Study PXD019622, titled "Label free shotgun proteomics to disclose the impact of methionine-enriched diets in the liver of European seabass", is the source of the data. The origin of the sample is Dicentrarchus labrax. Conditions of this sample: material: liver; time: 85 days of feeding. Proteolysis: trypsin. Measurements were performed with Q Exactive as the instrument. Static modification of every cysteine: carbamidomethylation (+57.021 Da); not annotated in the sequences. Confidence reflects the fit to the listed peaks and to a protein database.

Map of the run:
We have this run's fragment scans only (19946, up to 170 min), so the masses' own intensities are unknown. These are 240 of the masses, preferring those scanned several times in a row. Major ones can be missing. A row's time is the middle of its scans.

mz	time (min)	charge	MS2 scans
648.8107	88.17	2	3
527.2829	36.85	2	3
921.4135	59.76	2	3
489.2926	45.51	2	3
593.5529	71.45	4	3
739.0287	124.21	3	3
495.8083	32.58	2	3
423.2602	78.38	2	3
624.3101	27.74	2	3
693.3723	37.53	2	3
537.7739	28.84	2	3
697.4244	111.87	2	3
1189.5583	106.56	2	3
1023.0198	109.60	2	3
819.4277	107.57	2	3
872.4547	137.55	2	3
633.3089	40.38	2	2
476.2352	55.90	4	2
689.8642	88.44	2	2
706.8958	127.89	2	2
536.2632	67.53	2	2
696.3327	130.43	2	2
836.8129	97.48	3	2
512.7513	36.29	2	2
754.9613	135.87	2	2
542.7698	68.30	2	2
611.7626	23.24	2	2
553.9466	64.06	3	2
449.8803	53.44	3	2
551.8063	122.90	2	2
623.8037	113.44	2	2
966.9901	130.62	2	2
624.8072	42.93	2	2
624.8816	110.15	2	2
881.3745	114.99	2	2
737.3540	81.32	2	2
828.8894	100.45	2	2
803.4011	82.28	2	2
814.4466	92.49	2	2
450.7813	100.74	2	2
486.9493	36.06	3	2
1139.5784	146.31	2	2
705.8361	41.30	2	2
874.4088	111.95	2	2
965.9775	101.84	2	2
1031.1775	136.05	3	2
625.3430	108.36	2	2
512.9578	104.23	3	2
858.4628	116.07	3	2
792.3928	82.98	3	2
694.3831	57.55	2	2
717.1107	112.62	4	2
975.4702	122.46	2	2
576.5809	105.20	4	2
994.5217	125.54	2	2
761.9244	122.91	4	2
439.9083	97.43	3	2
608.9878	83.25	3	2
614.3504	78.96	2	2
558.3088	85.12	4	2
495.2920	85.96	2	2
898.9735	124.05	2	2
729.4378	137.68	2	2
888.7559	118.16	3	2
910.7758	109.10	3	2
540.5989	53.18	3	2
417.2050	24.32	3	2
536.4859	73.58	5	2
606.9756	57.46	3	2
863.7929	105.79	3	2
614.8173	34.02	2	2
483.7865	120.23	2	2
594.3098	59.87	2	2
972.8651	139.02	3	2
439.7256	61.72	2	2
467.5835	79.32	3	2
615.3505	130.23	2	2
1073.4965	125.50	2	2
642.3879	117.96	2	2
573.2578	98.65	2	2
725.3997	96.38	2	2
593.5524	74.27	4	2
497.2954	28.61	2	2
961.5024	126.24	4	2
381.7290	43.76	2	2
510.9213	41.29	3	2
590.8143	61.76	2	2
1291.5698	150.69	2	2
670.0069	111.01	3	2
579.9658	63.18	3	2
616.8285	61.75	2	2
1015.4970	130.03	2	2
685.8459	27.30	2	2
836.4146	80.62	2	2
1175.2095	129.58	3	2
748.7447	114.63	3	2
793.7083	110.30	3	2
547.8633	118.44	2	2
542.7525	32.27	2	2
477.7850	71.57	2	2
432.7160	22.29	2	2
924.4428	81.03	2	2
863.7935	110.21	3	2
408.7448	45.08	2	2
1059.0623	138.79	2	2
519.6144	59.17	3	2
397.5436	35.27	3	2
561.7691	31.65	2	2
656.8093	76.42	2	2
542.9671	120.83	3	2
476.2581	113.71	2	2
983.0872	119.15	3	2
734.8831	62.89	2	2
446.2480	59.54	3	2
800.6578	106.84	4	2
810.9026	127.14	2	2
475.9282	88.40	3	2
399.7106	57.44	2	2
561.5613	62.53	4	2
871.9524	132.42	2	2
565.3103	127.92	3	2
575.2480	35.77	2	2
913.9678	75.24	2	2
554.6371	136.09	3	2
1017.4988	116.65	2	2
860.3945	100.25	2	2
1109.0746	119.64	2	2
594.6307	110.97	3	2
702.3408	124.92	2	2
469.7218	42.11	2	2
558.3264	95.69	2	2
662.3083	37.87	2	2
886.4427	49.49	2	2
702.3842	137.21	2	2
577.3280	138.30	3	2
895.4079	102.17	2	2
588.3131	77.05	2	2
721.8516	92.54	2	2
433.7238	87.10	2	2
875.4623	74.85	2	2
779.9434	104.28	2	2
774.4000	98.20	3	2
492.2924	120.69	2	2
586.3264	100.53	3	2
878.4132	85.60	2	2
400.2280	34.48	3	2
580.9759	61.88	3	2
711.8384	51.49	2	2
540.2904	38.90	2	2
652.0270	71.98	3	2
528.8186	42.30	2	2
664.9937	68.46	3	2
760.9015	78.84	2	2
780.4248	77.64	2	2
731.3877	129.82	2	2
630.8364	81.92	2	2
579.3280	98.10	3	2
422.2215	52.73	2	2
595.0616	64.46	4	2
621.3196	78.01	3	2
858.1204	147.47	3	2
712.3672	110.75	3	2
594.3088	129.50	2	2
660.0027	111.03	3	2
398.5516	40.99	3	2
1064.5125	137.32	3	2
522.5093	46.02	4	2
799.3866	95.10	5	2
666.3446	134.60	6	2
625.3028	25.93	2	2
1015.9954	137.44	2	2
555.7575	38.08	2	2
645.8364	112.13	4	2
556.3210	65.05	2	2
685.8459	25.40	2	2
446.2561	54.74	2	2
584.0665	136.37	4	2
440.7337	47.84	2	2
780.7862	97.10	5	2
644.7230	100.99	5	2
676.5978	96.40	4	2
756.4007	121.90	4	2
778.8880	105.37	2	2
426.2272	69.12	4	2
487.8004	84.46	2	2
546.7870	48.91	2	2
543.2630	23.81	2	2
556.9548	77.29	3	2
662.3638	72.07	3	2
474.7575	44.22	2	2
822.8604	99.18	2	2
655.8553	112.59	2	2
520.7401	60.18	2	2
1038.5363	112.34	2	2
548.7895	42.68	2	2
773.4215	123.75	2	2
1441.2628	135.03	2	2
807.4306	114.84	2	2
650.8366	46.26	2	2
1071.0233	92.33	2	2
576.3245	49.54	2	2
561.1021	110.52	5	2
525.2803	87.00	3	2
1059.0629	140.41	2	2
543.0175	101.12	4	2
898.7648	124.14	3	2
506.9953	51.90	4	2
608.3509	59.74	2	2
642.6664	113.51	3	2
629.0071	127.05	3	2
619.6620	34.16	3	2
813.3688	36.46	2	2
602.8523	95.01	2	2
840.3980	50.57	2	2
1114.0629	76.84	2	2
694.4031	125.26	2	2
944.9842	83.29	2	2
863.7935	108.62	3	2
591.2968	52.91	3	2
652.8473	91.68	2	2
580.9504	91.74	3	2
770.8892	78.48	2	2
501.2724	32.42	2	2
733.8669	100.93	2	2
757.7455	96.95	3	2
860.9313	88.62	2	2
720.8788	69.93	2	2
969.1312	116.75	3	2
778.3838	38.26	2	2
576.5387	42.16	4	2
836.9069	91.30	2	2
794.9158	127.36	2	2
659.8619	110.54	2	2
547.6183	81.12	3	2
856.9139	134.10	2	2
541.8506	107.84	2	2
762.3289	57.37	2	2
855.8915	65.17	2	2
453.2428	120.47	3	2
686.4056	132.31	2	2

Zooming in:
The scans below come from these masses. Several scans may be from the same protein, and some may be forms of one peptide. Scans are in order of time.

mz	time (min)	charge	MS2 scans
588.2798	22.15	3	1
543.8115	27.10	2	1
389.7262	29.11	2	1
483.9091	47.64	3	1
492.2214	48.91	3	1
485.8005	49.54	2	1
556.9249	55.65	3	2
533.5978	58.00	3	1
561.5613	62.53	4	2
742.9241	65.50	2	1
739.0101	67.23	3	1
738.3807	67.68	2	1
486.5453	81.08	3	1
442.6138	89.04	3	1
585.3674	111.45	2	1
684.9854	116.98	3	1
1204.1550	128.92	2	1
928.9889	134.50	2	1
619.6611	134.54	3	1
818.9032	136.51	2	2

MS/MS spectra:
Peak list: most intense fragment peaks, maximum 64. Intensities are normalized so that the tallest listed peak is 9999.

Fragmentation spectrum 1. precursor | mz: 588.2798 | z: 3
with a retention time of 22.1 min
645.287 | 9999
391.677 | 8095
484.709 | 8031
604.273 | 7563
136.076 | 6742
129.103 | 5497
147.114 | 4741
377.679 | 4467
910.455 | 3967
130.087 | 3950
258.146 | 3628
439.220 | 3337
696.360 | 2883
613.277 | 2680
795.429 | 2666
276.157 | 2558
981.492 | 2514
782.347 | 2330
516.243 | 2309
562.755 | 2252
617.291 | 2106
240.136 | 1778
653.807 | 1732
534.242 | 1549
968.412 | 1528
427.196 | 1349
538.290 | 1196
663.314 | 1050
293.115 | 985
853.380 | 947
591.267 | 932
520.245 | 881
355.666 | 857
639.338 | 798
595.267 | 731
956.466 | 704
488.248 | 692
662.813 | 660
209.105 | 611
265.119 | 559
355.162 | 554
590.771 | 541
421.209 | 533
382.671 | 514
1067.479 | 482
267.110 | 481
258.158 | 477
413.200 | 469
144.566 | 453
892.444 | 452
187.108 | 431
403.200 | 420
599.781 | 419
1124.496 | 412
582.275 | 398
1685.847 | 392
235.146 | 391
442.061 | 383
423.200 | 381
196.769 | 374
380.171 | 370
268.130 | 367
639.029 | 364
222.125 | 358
Ion assignments: y1 (147.114); y2 (276.157); y3 (439.220); y4 (538.290); y5 (639.338); y6 (696.360); y7 (795.429); y8 (910.455); y9 (981.492); b2 (258.158); b4 (516.243); b5 (645.287); b6 (782.347); b6++ (391.677); b7 (853.380); b7++ (427.196); b8 (968.412); b8++ (484.709); b9 (1067.479); b9++ (534.242); b10 (1124.496); b10++ (562.755); b11++ (613.277); b12++ (662.813); y1-H2O (129.103); y1-NH3 (130.087); y2-H2O (258.146); y3-H2O (421.209); y8-H2O (892.444); b6-H2O++ (382.671); b11-H2O++ (604.273); b12-H2O++ (653.807); a4 (488.248); a5 (617.291); p-H2O+++ (582.275); internal-HA (209.105); internal-YE-CO (265.119); internal-EH (267.110); internal-YE (293.115); internal-HADV (423.200); imm. Y (136.076); b12++ M+1 (663.314)
Best hit: TREEEHADVGTVYEK
Confidence: 99%
Source protein: Drebrin (dbn1, A0A8P4KQN4)

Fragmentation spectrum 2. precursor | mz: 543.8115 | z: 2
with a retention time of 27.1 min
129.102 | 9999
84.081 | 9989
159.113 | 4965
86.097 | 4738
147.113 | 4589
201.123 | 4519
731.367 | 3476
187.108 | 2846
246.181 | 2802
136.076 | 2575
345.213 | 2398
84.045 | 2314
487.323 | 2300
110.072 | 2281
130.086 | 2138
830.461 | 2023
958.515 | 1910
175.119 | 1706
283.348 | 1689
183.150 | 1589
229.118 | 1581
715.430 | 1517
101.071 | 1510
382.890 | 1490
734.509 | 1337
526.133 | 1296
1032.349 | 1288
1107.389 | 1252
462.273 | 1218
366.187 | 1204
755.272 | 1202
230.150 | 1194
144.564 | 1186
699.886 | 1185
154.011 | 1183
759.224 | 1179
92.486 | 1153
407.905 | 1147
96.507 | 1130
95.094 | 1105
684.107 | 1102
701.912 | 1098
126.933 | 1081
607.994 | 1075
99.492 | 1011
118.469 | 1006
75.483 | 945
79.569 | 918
Ion assignments: y1 (147.113); y2 (246.181); y4 (487.323); y6 (715.430); y7 (830.461); y8 (958.515); y1-H2O (129.102); y1-NH3 (130.086); imm. Q-NH3 (84.045); imm. K-NH3 (84.081); imm. L/I (86.097); imm. Q (101.071)
Best hit: KQDIDIQVK
Confidence: 99%
Source protein: Extended synaptotagmin-1 (esyt1b, A0A8C4HT70)

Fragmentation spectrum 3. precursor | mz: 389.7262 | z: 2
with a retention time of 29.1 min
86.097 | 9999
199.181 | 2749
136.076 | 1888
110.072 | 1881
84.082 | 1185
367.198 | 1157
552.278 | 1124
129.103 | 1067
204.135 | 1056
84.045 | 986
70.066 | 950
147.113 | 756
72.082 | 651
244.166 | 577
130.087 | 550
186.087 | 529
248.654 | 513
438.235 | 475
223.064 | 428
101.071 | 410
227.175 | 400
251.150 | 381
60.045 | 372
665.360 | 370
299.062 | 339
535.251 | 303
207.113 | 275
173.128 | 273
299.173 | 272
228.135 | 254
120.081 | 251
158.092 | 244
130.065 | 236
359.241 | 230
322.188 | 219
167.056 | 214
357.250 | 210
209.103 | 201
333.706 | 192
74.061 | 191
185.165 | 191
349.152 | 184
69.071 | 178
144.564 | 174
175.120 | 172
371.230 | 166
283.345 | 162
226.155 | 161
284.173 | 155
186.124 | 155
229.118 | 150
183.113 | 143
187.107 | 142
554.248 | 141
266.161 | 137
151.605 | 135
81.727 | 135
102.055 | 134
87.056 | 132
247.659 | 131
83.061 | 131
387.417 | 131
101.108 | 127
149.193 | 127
Ion assignments: y1 (147.113); y2 (204.135); y3 (367.198); y4 (438.235); y5 (552.278); y6 (665.360); b2 (227.175); y1-H2O (129.103); y1-NH3 (130.087); y2-H2O (186.124); y2-NH3 (187.107); y5-NH3 (535.251); a2 (199.181); internal-NA-CO (158.092); internal-NA (186.087); internal-LN (228.135); internal-LNA (299.173); internal-NAY (349.152); imm. K-NH3 (84.082); imm. L/I (86.097); imm. N (87.056); imm. K (101.108); imm. Y (136.076)
Best hit: LLNAYGK
Confidence: 99%
Source protein: Apolipoprotein A-II (apoa2, A0A8C4DAE6)

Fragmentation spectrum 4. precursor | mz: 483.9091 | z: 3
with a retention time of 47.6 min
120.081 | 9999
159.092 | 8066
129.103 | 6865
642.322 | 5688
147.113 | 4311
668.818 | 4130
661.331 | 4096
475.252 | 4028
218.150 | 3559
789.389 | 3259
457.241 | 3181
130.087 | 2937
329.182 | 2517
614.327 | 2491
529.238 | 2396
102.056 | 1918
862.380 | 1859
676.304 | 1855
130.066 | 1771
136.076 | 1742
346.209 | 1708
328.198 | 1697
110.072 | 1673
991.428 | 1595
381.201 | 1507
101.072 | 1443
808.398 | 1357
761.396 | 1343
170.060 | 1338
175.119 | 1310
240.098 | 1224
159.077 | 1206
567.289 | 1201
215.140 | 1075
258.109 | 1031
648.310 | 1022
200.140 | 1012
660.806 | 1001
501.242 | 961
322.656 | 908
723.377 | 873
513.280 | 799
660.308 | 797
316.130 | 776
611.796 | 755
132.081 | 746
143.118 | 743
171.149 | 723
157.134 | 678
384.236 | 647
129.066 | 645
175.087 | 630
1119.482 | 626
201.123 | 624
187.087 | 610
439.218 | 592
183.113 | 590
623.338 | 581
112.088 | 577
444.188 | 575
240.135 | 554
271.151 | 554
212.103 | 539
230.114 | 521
Ion assignments: y1 (147.113); y2 (218.150); y3 (346.209); y4 (475.252); y5 (661.331); y6 (808.398); y9++ (611.796); y10++ (668.818); b3 (384.236); b4 (513.280); b5 (642.322); b6 (789.389); y1-H2O (129.103); y1-NH3 (130.087); y2-NH3 (201.123); y3-H2O (328.198); y3-NH3 (329.182); y4-H2O (457.241); y5-NH3++ (322.656); y10-NH3++ (660.308); a2 (200.140); a5 (614.327); a6 (761.396); internal-EQ-CO (230.114); internal-EQ-H2O (240.098); internal-EQ (258.109); internal-NR (271.151); internal-WE (316.130); internal-WEQ (444.188); internal-NREE (529.238); imm. Q (101.072); imm. E (102.056); imm. R-NH3 (112.088); imm. F (120.081); imm. W (159.092); y10-NH3++ M+1 (660.806)
Best hit: INREEFWEQAK
Confidence: 99%
Source protein: Drebrin (dbn1, A0A8P4KQN4)

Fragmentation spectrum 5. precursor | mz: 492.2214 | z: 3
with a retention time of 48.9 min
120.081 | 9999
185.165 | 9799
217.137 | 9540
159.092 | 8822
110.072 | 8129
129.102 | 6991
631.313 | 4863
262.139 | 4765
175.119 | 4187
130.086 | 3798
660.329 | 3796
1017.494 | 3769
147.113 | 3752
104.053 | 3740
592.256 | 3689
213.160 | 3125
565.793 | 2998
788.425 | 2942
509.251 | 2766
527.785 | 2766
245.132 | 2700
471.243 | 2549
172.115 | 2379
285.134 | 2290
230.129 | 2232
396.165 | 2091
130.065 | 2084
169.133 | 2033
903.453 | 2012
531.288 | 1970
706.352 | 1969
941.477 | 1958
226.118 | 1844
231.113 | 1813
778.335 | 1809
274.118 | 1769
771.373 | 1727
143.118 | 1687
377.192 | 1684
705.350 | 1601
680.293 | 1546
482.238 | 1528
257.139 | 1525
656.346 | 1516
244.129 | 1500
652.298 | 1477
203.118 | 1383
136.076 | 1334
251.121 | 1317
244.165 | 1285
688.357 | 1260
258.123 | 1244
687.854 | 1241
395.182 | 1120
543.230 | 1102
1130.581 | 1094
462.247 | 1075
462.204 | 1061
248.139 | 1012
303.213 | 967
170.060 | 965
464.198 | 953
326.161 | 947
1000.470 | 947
Ion assignments: y1 (147.113); y2 (262.139); y4 (464.198); y6 (592.256); y7 (778.335); y1-H2O (129.102); y1-NH3 (130.086); y2-H2O (244.129); b2-H2O (258.123); b3-H2O (395.182); b3-NH3 (396.165); b4-NH3 (543.230); b5-NH3 (680.293); b7-NH3++ (462.204); a2 (248.139); imm. H (110.072); imm. F (120.081); imm. W (159.092)
Best hit: QFHFHWGASDDK
Confidence: 90%
Source protein: Carbonic anhydrase (A0A8C4HQX5)
Probable co-eluting peptide: VLMLNDKENLER (3+), giving y1 (175.119); b2 (213.160); y4 (531.288); y5 (660.329); y6 (788.425); y7 (903.453); y8 (1017.494); y9 (1130.581)

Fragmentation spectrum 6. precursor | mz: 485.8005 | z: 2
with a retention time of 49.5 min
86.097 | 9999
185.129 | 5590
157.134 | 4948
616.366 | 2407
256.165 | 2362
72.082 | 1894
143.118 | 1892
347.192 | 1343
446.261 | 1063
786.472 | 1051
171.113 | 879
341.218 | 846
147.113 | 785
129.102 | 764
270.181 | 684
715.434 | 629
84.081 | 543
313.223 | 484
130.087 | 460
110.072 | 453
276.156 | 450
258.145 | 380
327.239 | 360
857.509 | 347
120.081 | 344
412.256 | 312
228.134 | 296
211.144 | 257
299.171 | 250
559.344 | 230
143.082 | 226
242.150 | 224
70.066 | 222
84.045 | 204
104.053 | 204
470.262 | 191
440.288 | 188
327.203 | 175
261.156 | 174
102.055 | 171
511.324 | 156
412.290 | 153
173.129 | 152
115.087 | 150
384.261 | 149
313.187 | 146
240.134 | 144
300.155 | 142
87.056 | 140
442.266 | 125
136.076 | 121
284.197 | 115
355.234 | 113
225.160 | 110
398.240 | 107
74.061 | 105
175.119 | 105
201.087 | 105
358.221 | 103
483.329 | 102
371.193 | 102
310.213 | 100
Ion assignments: y1 (147.113); y2 (276.156); y3 (347.192); y4 (446.261); y5 (559.344); y6 (616.366); y7 (715.434); y7++ (358.221); y8 (786.472); y9 (857.509); b2 (185.129); b3 (256.165); b4 (355.234); b5 (412.256); y1-H2O (129.102); y1-NH3 (130.087); y2-H2O (258.145); a2 (157.134); a4 (327.239); a5 (384.261); internal-AA-CO (115.087); internal-AA (143.082); internal-AV-CO (143.118); internal-AV (171.113); internal-AE (201.087); internal-AVG (228.134); internal-AAV (242.150); internal-VGI (270.181); internal-IVA (284.197); internal-AAVG (299.171); internal-VAE (300.155); internal-AVGI (341.218); imm. V (72.082); imm. E-H2O (84.045); imm. K-NH3 (84.081); imm. L/I (86.097); imm. E (102.055)
Best hit: LAAVGIVAEK
Confidence: 99%
Source protein: Vitellogenin domain-containing protein (mttp, A0A8C4GF82)

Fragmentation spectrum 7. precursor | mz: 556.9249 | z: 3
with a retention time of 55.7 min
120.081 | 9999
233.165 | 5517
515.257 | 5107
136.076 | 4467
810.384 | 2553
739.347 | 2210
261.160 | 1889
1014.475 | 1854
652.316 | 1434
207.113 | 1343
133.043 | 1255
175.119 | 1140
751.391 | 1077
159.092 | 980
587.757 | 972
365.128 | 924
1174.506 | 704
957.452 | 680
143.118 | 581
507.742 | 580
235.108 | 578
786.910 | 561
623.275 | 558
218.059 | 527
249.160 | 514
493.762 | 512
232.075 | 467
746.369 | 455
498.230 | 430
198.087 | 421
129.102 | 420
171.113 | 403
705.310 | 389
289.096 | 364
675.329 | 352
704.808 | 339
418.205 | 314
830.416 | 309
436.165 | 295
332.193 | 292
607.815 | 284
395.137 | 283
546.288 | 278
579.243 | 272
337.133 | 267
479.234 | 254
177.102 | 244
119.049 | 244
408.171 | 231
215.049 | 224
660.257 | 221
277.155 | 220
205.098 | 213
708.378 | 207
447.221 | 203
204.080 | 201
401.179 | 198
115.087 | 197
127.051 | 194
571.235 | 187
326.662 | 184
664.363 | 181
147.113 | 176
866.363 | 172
Ion assignments: y1 (175.119); y3 (418.205); y4 (515.257); y5 (652.316); y5++ (326.662); y6 (739.347); y7 (810.384); y8 (957.452); y8++ (479.234); y9 (1014.475); y9++ (507.742); y10 (1174.506); y10++ (587.757); y11++ (623.275); y12++ (704.808); b2 (261.160); y3-NH3 (401.179); y4-NH3 (498.230); y10-NH3++ (579.243); a2 (233.165); internal-GF-CO (177.102); internal-AC-CO (204.080); internal-GF (205.098); internal-YA-CO (207.113); internal-CG (218.059); internal-AC (232.075); internal-YA (235.108); internal-LY-CO (249.160); internal-LY (277.155); internal-ACG (289.096); internal-CGF (365.128); internal-YAC (395.137); internal-ACGF (436.165); imm. F (120.081); imm. C(cam) (133.043); imm. Y (136.076); y12++ M+1 (705.310)
Best hit: FLYACGFASHPNER
Confidence: 99%
Source protein: Vitellogenin domain-containing protein (mttp, A0A8C4GF82)

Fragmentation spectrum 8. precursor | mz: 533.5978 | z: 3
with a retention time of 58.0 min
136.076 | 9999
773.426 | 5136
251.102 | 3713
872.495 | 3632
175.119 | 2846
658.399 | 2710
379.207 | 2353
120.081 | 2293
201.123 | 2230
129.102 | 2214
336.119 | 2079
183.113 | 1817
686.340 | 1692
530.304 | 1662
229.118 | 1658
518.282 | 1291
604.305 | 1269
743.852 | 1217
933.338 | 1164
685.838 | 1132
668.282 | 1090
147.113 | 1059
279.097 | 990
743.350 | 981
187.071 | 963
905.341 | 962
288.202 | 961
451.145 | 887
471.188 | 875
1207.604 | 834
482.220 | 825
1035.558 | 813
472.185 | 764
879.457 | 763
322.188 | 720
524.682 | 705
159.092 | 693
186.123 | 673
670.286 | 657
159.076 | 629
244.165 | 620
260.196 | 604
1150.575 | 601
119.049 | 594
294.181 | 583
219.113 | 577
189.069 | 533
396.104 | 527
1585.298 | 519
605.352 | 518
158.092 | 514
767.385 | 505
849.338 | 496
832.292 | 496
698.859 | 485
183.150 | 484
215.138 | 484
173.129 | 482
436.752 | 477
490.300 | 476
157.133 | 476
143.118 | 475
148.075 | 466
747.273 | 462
Ion assignments: y1 (175.119); y2 (288.202); y4 (530.304); y5 (658.399); y6 (773.426); y7 (872.495); y7++ (436.752); y8 (1035.558); y8++ (518.282); y9 (1150.575); y10 (1207.604); y10++ (604.305); y11++ (685.838); y12++ (743.350); b2 (229.118); y1-NH3 (158.092); a2 (201.123); internal-DY-CO (251.102); internal-DY (279.097); internal-DYG (336.119); internal-DYGD (451.145); imm. Y (136.076); y11++ M+1 (686.340); y12++ M+1 (743.852)
Best hit: IDYGDYVDKNQIR
Confidence: 99%
Source protein: Single-stranded DNA binding protein 1 (ssbp1, A0A8P4K669)

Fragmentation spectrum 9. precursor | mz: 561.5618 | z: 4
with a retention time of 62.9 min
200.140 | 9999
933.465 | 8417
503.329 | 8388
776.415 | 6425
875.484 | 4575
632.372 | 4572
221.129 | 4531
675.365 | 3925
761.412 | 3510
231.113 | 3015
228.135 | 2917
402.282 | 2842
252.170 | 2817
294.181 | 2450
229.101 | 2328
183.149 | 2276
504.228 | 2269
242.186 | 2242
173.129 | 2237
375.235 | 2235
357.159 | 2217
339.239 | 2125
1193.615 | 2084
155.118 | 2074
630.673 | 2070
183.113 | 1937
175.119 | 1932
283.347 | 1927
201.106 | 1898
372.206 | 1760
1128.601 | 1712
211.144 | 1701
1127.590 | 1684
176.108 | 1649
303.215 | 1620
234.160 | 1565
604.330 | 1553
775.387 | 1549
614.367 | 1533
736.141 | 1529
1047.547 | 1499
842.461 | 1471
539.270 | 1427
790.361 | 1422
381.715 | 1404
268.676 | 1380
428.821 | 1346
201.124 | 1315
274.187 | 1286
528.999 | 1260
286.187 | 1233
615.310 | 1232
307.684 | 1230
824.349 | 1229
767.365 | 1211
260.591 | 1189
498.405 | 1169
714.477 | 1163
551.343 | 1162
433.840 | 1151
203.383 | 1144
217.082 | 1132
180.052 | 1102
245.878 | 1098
Ion assignments: -
Best hit: no confident match

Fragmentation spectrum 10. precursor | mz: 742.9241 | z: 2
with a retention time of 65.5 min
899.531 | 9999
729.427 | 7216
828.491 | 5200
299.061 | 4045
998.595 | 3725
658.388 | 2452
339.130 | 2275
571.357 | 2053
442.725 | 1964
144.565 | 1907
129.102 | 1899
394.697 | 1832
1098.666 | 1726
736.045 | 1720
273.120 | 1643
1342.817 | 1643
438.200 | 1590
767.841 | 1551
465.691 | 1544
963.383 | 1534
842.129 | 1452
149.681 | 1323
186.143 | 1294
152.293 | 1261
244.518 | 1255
Ion assignments: y5 (571.357); y6 (658.388); y7 (729.427); y8 (828.491); y9 (899.531); y10 (998.595); internal-TNG (273.120)
Best hit: LTNGTVAVASPVLSR
Confidence: 90%
Source protein: Drebrin (dbn1, A0A8P4KQN4)

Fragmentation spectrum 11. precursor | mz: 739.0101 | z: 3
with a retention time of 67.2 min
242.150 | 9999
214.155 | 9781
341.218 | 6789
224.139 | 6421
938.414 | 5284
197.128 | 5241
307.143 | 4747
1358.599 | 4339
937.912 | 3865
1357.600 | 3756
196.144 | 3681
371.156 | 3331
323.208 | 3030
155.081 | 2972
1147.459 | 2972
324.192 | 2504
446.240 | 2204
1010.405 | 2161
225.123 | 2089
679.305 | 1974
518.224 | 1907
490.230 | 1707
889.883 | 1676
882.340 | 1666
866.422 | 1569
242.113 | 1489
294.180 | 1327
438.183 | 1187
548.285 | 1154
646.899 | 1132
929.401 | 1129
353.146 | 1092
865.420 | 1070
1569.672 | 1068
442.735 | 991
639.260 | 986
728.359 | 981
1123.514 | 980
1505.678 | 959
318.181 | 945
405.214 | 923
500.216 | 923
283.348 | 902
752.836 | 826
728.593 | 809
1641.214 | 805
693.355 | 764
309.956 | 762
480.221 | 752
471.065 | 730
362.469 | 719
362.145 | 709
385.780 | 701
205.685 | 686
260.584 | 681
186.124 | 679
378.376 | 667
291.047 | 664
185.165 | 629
Ion assignments: y2 (307.143); y3 (438.183); y5 (639.260); y7 (882.340); y8 (1010.405); y9 (1147.459); y11 (1357.600); y11++ (679.305); y12++ (752.836); y16++ (937.912); b2 (242.150); b3 (341.218); y16-NH3++ (929.401); b2-H2O (224.139); b2-NH3 (225.123); b3-H2O (323.208); b3-NH3 (324.192); b7-H2O (693.355); a2 (214.155); internal-PG (155.081); internal-VP (197.128); internal-PGS (242.113); internal-PGSE (371.156); internal-PGSEF (518.224); y16++ M+1 (938.414); y11 M+1 (1358.599)
Best hit: QLVPGSEFPLHQENSNMCK
Confidence: 90%
Source protein: Vitellogenin domain-containing protein (mttp, A0A8C4GF82)

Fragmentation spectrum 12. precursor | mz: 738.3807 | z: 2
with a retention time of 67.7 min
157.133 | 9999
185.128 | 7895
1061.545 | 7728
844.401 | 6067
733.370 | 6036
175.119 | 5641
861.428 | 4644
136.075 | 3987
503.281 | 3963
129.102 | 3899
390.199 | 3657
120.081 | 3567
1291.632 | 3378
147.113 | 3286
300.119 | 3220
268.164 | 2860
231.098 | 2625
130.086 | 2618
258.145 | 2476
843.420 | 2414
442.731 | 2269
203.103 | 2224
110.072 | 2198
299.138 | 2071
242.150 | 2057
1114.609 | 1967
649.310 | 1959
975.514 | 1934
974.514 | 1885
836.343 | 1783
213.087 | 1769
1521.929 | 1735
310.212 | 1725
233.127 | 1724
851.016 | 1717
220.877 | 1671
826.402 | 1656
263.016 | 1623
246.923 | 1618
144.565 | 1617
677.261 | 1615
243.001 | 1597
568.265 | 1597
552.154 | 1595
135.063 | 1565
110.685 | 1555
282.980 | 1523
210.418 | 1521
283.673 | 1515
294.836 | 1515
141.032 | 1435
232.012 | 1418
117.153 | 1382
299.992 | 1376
Ion assignments: y1 (147.113); y3 (390.199); y4 (503.281); y6 (733.370); y7 (861.428); y8 (974.514); y9 (1061.545); y11 (1291.632); b2 (185.128); y1-H2O (129.102); y1-NH3 (130.086); y2-H2O (258.145); y7-H2O (843.420); y7-NH3 (844.401); b3-H2O (268.164); a2 (157.133); internal-TE-CO (203.103); internal-TE-H2O (213.087); internal-TE (231.098); internal-LQ (242.150); y8 M+1 (975.514)
Best hit: ALTESLQTELNEK
Confidence: 99%
Source protein: Golgin B1 (golgb1, A0A8C4HK71)

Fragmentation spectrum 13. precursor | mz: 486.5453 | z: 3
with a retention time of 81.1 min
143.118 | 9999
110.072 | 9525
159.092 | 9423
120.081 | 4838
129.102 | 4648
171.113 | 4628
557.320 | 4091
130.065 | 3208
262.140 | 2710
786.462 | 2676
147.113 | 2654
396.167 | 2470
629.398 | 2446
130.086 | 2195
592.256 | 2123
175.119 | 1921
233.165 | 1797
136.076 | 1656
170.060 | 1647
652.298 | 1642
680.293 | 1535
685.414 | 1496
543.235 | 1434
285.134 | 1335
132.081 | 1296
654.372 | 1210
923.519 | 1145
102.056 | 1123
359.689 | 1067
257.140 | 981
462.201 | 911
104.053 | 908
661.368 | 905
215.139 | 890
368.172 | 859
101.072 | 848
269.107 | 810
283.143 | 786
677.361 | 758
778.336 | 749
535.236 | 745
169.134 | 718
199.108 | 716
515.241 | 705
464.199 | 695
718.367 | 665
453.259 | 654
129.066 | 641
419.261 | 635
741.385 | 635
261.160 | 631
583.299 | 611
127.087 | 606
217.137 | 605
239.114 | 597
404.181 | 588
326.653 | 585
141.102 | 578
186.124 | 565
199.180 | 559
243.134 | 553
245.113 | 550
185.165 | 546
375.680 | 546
Compared with scan 5, this peptide measures about 17.03 Da lighter. The peaks in common include scan 5's y1, y2, y4, y6 and y7.
Ion assignments: y1 (147.113); y2 (262.140); y4 (464.199); y5 (535.236); y6 (592.256); y7 (778.336); b3 (396.167); b4 (543.235); b5 (680.293); b7++ (462.201); y1-H2O (129.102); y1-NH3 (130.086); y2-NH3 (245.113); a3 (368.172); a4 (515.241); a5 (652.298); imm. Q (101.072); imm. H (110.072); imm. F (120.081); imm. W (159.092)
Best hit: (pyro)-QFHFHWGASDDK
Confidence: 99%
Source protein: Carbonic anhydrase (A0A8C4HQX5)

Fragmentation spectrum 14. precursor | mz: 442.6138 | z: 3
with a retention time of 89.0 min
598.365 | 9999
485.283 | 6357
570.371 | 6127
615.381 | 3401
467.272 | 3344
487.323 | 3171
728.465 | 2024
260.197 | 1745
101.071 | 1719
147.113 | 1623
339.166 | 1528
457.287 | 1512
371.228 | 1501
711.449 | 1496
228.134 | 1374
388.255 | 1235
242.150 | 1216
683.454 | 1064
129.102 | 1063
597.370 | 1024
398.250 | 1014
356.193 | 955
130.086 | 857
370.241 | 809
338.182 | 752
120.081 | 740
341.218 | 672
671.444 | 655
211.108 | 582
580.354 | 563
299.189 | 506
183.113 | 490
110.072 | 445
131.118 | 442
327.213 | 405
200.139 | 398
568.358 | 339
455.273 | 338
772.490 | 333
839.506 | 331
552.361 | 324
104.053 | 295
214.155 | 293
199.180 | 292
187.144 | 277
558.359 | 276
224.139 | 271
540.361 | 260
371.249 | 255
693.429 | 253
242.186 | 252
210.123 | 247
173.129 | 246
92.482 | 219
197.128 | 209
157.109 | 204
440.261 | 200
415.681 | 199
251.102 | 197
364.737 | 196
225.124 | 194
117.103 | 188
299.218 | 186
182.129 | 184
Ion assignments: y1 (147.113); y2 (260.197); y3 (388.255); y4 (487.323); y5 (615.381); y6 (728.465); y6++ (364.737); b3 (327.213); b4 (398.250); b5 (485.283); b6 (598.365); b7 (711.449); b8 (839.506); y1-H2O (129.102); y1-NH3 (130.086); y2-H2O (242.186); y3-H2O (370.241); y3-NH3 (371.228); b5-H2O (467.272); b6-H2O (580.354); a3 (299.218); a5 (457.287); a6 (570.371); a7 (683.454); internal-QV-CO (200.139); internal-LQ-CO (214.155); internal-QV (228.134); internal-LQ (242.150); internal-LQV (341.218); internal-QVQ (356.193); imm. Q (101.071)
Best hit: RGLASLLQVQLK
Confidence: 99%
Source protein: Vitellogenin domain-containing protein (mttp, A0A8C4GF82)

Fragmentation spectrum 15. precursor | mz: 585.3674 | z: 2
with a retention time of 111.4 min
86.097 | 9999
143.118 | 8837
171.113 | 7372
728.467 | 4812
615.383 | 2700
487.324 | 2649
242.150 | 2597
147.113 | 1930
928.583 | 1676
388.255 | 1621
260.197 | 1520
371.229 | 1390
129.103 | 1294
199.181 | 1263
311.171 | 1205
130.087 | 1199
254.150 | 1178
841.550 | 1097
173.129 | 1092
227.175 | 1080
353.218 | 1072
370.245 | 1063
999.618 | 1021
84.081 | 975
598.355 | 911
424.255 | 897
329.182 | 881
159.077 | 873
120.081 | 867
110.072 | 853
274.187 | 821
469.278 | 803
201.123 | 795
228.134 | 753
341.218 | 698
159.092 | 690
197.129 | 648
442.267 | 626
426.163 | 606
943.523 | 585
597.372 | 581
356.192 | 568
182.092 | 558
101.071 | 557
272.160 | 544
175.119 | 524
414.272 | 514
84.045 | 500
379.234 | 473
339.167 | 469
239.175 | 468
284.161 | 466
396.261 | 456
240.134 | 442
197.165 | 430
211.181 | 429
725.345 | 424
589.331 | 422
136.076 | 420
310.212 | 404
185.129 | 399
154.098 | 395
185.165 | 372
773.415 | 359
Against scan 14, the neutral mass is about 156.10 Da lighter. Recurring here: scan 14's y1, y2, y3, y4, y5 and y6. Shifted by that mass: scan 14's b3 to 171.113 (b2 here), b4 to 242.150 (b3 here), b5 to 329.182 (b4 here), b6 to 442.267 (b5 here).
Ion assignments: y1 (147.113); y2 (260.197); y3 (388.255); y4 (487.324); y5 (615.383); y6 (728.467); y7 (841.550); y8 (928.583); y9 (999.618); b2 (171.113); b3 (242.150); b4 (329.182); b5 (442.267); y1-H2O (129.103); y1-NH3 (130.087); y3-H2O (370.245); y3-NH3 (371.229); y5-NH3 (598.355); b4-H2O (311.171); b5-H2O (424.255); a2 (143.118); a5 (414.272); internal-AS (159.077); internal-SL-CO (173.129); internal-LA (185.129); internal-LL-CO (199.181); internal-SL (201.123); internal-LL (227.175); internal-QV (228.134); internal-LAS-H2O (254.150); internal-LAS (272.160); internal-LQV (341.218); internal-QVQ (356.192); internal-LQVQ (469.278); imm. Q-NH3 (84.045); imm. K-NH3 (84.081); imm. L/I (86.097); imm. Q (101.071)
Best hit: GLASLLQVQLK
Confidence: 99%
Source protein: Vitellogenin domain-containing protein (mttp, A0A8C4GF82)

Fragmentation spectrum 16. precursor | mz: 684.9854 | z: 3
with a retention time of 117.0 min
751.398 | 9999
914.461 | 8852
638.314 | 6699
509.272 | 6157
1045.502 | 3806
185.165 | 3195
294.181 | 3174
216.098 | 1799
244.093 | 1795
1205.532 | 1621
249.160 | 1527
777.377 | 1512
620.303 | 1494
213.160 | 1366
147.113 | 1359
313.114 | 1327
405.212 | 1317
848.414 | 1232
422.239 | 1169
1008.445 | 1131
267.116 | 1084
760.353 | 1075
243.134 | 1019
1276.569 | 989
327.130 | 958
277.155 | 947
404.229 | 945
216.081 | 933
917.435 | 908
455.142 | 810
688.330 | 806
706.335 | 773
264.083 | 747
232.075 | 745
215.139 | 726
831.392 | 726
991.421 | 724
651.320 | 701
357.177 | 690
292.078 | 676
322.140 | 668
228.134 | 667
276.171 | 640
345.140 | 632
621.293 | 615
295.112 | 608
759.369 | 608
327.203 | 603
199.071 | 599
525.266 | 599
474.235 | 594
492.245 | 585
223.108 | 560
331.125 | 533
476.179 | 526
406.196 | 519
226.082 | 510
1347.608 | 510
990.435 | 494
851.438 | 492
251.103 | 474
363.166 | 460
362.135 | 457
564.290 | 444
Ion assignments: -
Best hit: unknown

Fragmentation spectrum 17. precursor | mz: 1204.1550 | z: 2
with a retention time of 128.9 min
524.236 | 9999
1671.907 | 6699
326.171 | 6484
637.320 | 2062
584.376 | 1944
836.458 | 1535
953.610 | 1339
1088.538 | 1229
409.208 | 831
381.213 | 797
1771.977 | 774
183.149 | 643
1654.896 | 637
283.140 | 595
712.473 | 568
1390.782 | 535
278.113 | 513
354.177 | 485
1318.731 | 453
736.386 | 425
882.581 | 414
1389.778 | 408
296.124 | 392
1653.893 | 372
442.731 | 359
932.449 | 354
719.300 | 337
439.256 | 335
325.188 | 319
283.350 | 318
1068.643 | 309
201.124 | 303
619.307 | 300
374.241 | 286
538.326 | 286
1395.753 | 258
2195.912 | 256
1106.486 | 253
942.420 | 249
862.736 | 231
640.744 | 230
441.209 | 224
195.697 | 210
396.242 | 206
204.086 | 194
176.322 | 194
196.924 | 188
Ion assignments: y3 (374.241); y5 (584.376); y6 (712.473); y8 (882.581); y9 (953.610); y10 (1068.643); y12 (1318.731); y13 (1389.778); y16 (1671.907); y16++ (836.458); b3 (296.124); b4 (409.208); b5 (524.236); b6 (637.320); b7 (736.386); y16-H2O (1653.893); y16-NH3 (1654.896); b3-H2O (278.113); b6-H2O (619.307); a4 (381.213); internal-PGQ (283.140); internal-PLN (325.188); internal-PID (326.171); internal-PGQA (354.177); internal-PIDI (439.256); internal-PGQAS (441.209); internal-PIDIV (538.326); y13 M+1 (1390.782)
Best hit: (pyro)-QSPIDIVPGQASYDAGLKPLNLK
Confidence: 90%
Source protein: Carbonic anhydrase (A0A8C4HQX5)

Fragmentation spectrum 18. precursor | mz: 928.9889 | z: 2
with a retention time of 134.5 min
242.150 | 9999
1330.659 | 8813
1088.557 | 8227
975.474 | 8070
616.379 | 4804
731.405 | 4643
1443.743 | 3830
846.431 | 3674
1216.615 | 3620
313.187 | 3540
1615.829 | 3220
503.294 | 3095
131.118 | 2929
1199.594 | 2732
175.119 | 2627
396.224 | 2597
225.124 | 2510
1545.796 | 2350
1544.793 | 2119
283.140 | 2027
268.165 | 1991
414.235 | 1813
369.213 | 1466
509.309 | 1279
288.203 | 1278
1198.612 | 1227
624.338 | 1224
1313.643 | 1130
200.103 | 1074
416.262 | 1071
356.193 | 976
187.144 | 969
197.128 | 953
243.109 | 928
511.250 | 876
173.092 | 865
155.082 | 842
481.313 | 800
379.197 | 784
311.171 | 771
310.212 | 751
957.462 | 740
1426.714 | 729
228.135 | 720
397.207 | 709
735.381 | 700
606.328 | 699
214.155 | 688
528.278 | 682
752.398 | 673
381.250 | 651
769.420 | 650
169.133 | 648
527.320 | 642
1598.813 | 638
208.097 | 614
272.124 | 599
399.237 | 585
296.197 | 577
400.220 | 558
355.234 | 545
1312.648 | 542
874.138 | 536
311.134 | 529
Ion assignments: y1 (175.119); y2 (288.203); y3 (416.262); y4 (503.294); y5 (616.379); y6 (731.405); y7 (846.431); y8 (975.474); y9 (1088.557); y10 (1216.615); y11 (1330.659); y12 (1443.743); y13 (1544.793); y14 (1615.829); b2 (242.150); b3 (313.187); b4 (414.235); b5 (527.320); b7 (769.420); y3-NH3 (399.237); y8-H2O (957.462); y10-H2O (1198.612); y10-NH3 (1199.594); y11-H2O (1312.648); y11-NH3 (1313.643); y12-NH3 (1426.714); y14-NH3 (1598.813); b2-NH3 (225.124); b4-H2O (396.224); b4-NH3 (397.207); b5-H2O (509.309); b6-NH3 (624.338); b7-NH3 (752.398); a2 (214.155); internal-AT-H2O (155.082); internal-AT (173.092); internal-QA (200.103); internal-LN (228.135); internal-NQ (243.109); internal-LNQ (356.193); internal-ATLN (400.220); y13 M+1 (1545.796)
Best hit: LQATLNQLEDDLSQLR
Confidence: 99%
Source protein: Si:ch211-243g18.2 (si:ch211-243g18.2, A0A8C4I6J9)

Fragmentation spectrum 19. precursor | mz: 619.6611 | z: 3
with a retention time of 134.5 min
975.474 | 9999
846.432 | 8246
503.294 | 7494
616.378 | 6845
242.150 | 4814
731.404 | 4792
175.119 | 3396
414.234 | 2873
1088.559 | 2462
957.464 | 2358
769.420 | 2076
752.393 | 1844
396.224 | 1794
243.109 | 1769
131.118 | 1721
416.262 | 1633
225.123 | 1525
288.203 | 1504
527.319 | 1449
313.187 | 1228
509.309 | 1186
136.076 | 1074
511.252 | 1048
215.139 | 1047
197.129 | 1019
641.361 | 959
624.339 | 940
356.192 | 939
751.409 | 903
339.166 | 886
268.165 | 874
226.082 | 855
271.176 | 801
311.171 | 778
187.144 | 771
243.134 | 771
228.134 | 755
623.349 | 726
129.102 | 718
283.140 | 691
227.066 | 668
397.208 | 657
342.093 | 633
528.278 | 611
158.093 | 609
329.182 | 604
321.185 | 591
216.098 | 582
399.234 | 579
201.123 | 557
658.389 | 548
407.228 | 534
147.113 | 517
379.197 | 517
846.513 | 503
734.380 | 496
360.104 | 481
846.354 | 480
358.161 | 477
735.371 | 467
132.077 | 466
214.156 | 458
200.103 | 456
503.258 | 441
Same neutral mass as scan 18, in a different charge state and at about the same time. Recurring here: that scan's y2, y3, y4, y5, y6, y7, y8 and y9.
Ion assignments: y1 (175.119); y2 (288.203); y3 (416.262); y4 (503.294); y5 (616.378); y6 (731.404); y7 (846.432); y8 (975.474); y9 (1088.559); b2 (242.150); b3 (313.187); b4 (414.234); b5 (527.319); b6 (641.361); b7 (769.420); y1-NH3 (158.093); y2-NH3 (271.176); y3-NH3 (399.234); y8-H2O (957.464); b2-NH3 (225.123); b4-H2O (396.224); b4-NH3 (397.208); b5-H2O (509.309); b6-H2O (623.349); b6-NH3 (624.339); b7-H2O (751.409); b7-NH3 (752.393); a2 (214.156); internal-TL-CO (187.144); internal-TL-H2O (197.129); internal-QA (200.103); internal-LS (201.123); internal-TL (215.139); internal-SQ (216.098); internal-LN (228.134); internal-NQ (243.109); internal-LE (243.134); internal-TLN-H2O (311.171); internal-TLN (329.182); internal-EDD-H2O (342.093); internal-LNQ (356.192); internal-LED (358.161); internal-EDD (360.104)
Best hit: LQATLNQLEDDLSQLR
Confidence: 99%
Source protein: Si:ch211-243g18.2 (si:ch211-243g18.2, A0A8C4I6J9)

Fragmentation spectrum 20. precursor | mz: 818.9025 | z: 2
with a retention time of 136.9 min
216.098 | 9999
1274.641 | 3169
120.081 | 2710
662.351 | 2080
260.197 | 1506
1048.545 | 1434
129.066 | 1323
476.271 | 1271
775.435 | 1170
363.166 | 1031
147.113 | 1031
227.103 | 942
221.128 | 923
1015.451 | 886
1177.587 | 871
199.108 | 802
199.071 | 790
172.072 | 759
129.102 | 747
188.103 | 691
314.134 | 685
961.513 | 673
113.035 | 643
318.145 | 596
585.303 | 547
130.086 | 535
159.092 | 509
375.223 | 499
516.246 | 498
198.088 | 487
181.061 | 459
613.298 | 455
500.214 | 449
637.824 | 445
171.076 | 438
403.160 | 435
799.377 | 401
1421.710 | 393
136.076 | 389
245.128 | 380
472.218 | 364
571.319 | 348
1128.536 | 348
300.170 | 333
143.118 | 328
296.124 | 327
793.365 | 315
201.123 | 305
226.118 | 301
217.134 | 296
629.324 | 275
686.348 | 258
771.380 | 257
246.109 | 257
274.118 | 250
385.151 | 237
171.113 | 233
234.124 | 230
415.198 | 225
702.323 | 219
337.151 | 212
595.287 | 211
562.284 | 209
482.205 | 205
Ion assignments: -
Best hit: no peptide assigned

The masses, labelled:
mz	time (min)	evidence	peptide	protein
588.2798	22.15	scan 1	TREEEHADVGTVYEK	dbn1
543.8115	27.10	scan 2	KQDIDIQVK	esyt1b
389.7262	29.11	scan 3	LLNAYGK	apoa2
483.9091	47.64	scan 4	INREEFWEQAK	dbn1
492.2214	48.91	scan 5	QFHFHWGASDDK	Carbonic anhydrase (A0A8C4HQX5)
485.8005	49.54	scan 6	LAAVGIVAEK	mttp
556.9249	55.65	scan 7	FLYACGFASHPNER	mttp
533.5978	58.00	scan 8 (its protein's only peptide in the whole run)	IDYGDYVDKNQIR	ssbp1 (rests on one peptide)
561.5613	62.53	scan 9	unlabelled	-
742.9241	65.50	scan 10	LTNGTVAVASPVLSR	dbn1
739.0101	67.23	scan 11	QLVPGSEFPLHQENSNMCK	mttp
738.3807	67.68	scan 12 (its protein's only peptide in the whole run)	ALTESLQTELNEK	golgb1 (rests on one peptide)
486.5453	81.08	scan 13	(pyro)-QFHFHWGASDDK	Carbonic anhydrase (A0A8C4HQX5)
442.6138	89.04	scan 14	RGLASLLQVQLK	mttp
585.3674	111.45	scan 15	GLASLLQVQLK	mttp
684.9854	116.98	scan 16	unlabelled	-
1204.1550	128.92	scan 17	(pyro)-QSPIDIVPGQASYDAGLKPLNLK	Carbonic anhydrase (A0A8C4HQX5)
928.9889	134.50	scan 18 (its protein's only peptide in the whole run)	LQATLNQLEDDLSQLR	si:ch211-243g18.2 (rests on one peptide)
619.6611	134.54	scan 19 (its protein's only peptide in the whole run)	LQATLNQLEDDLSQLR	si:ch211-243g18.2 (rests on one peptide)
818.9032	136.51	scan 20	unlabelled	-

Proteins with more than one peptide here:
- Scans 1, 4 and 10: 3 peptides of Drebrin (dbn1, A0A8P4KQN4). These scans cover residues 137-151, 154-168 and 178-188 of its 609 residues.
- Scans 5, 13 and 17: 2 peptides of Carbonic anhydrase (A0A8C4HQX5). These scans cover residues 29-51 and 93-104 of its 261 residues.
- Scans 6, 7, 11, 14 and 15: 5 peptides of Vitellogenin domain-containing protein (mttp, A0A8C4GF82). These scans cover residues 152-163, 286-295, 395-408 and 863-881 of its 888 residues.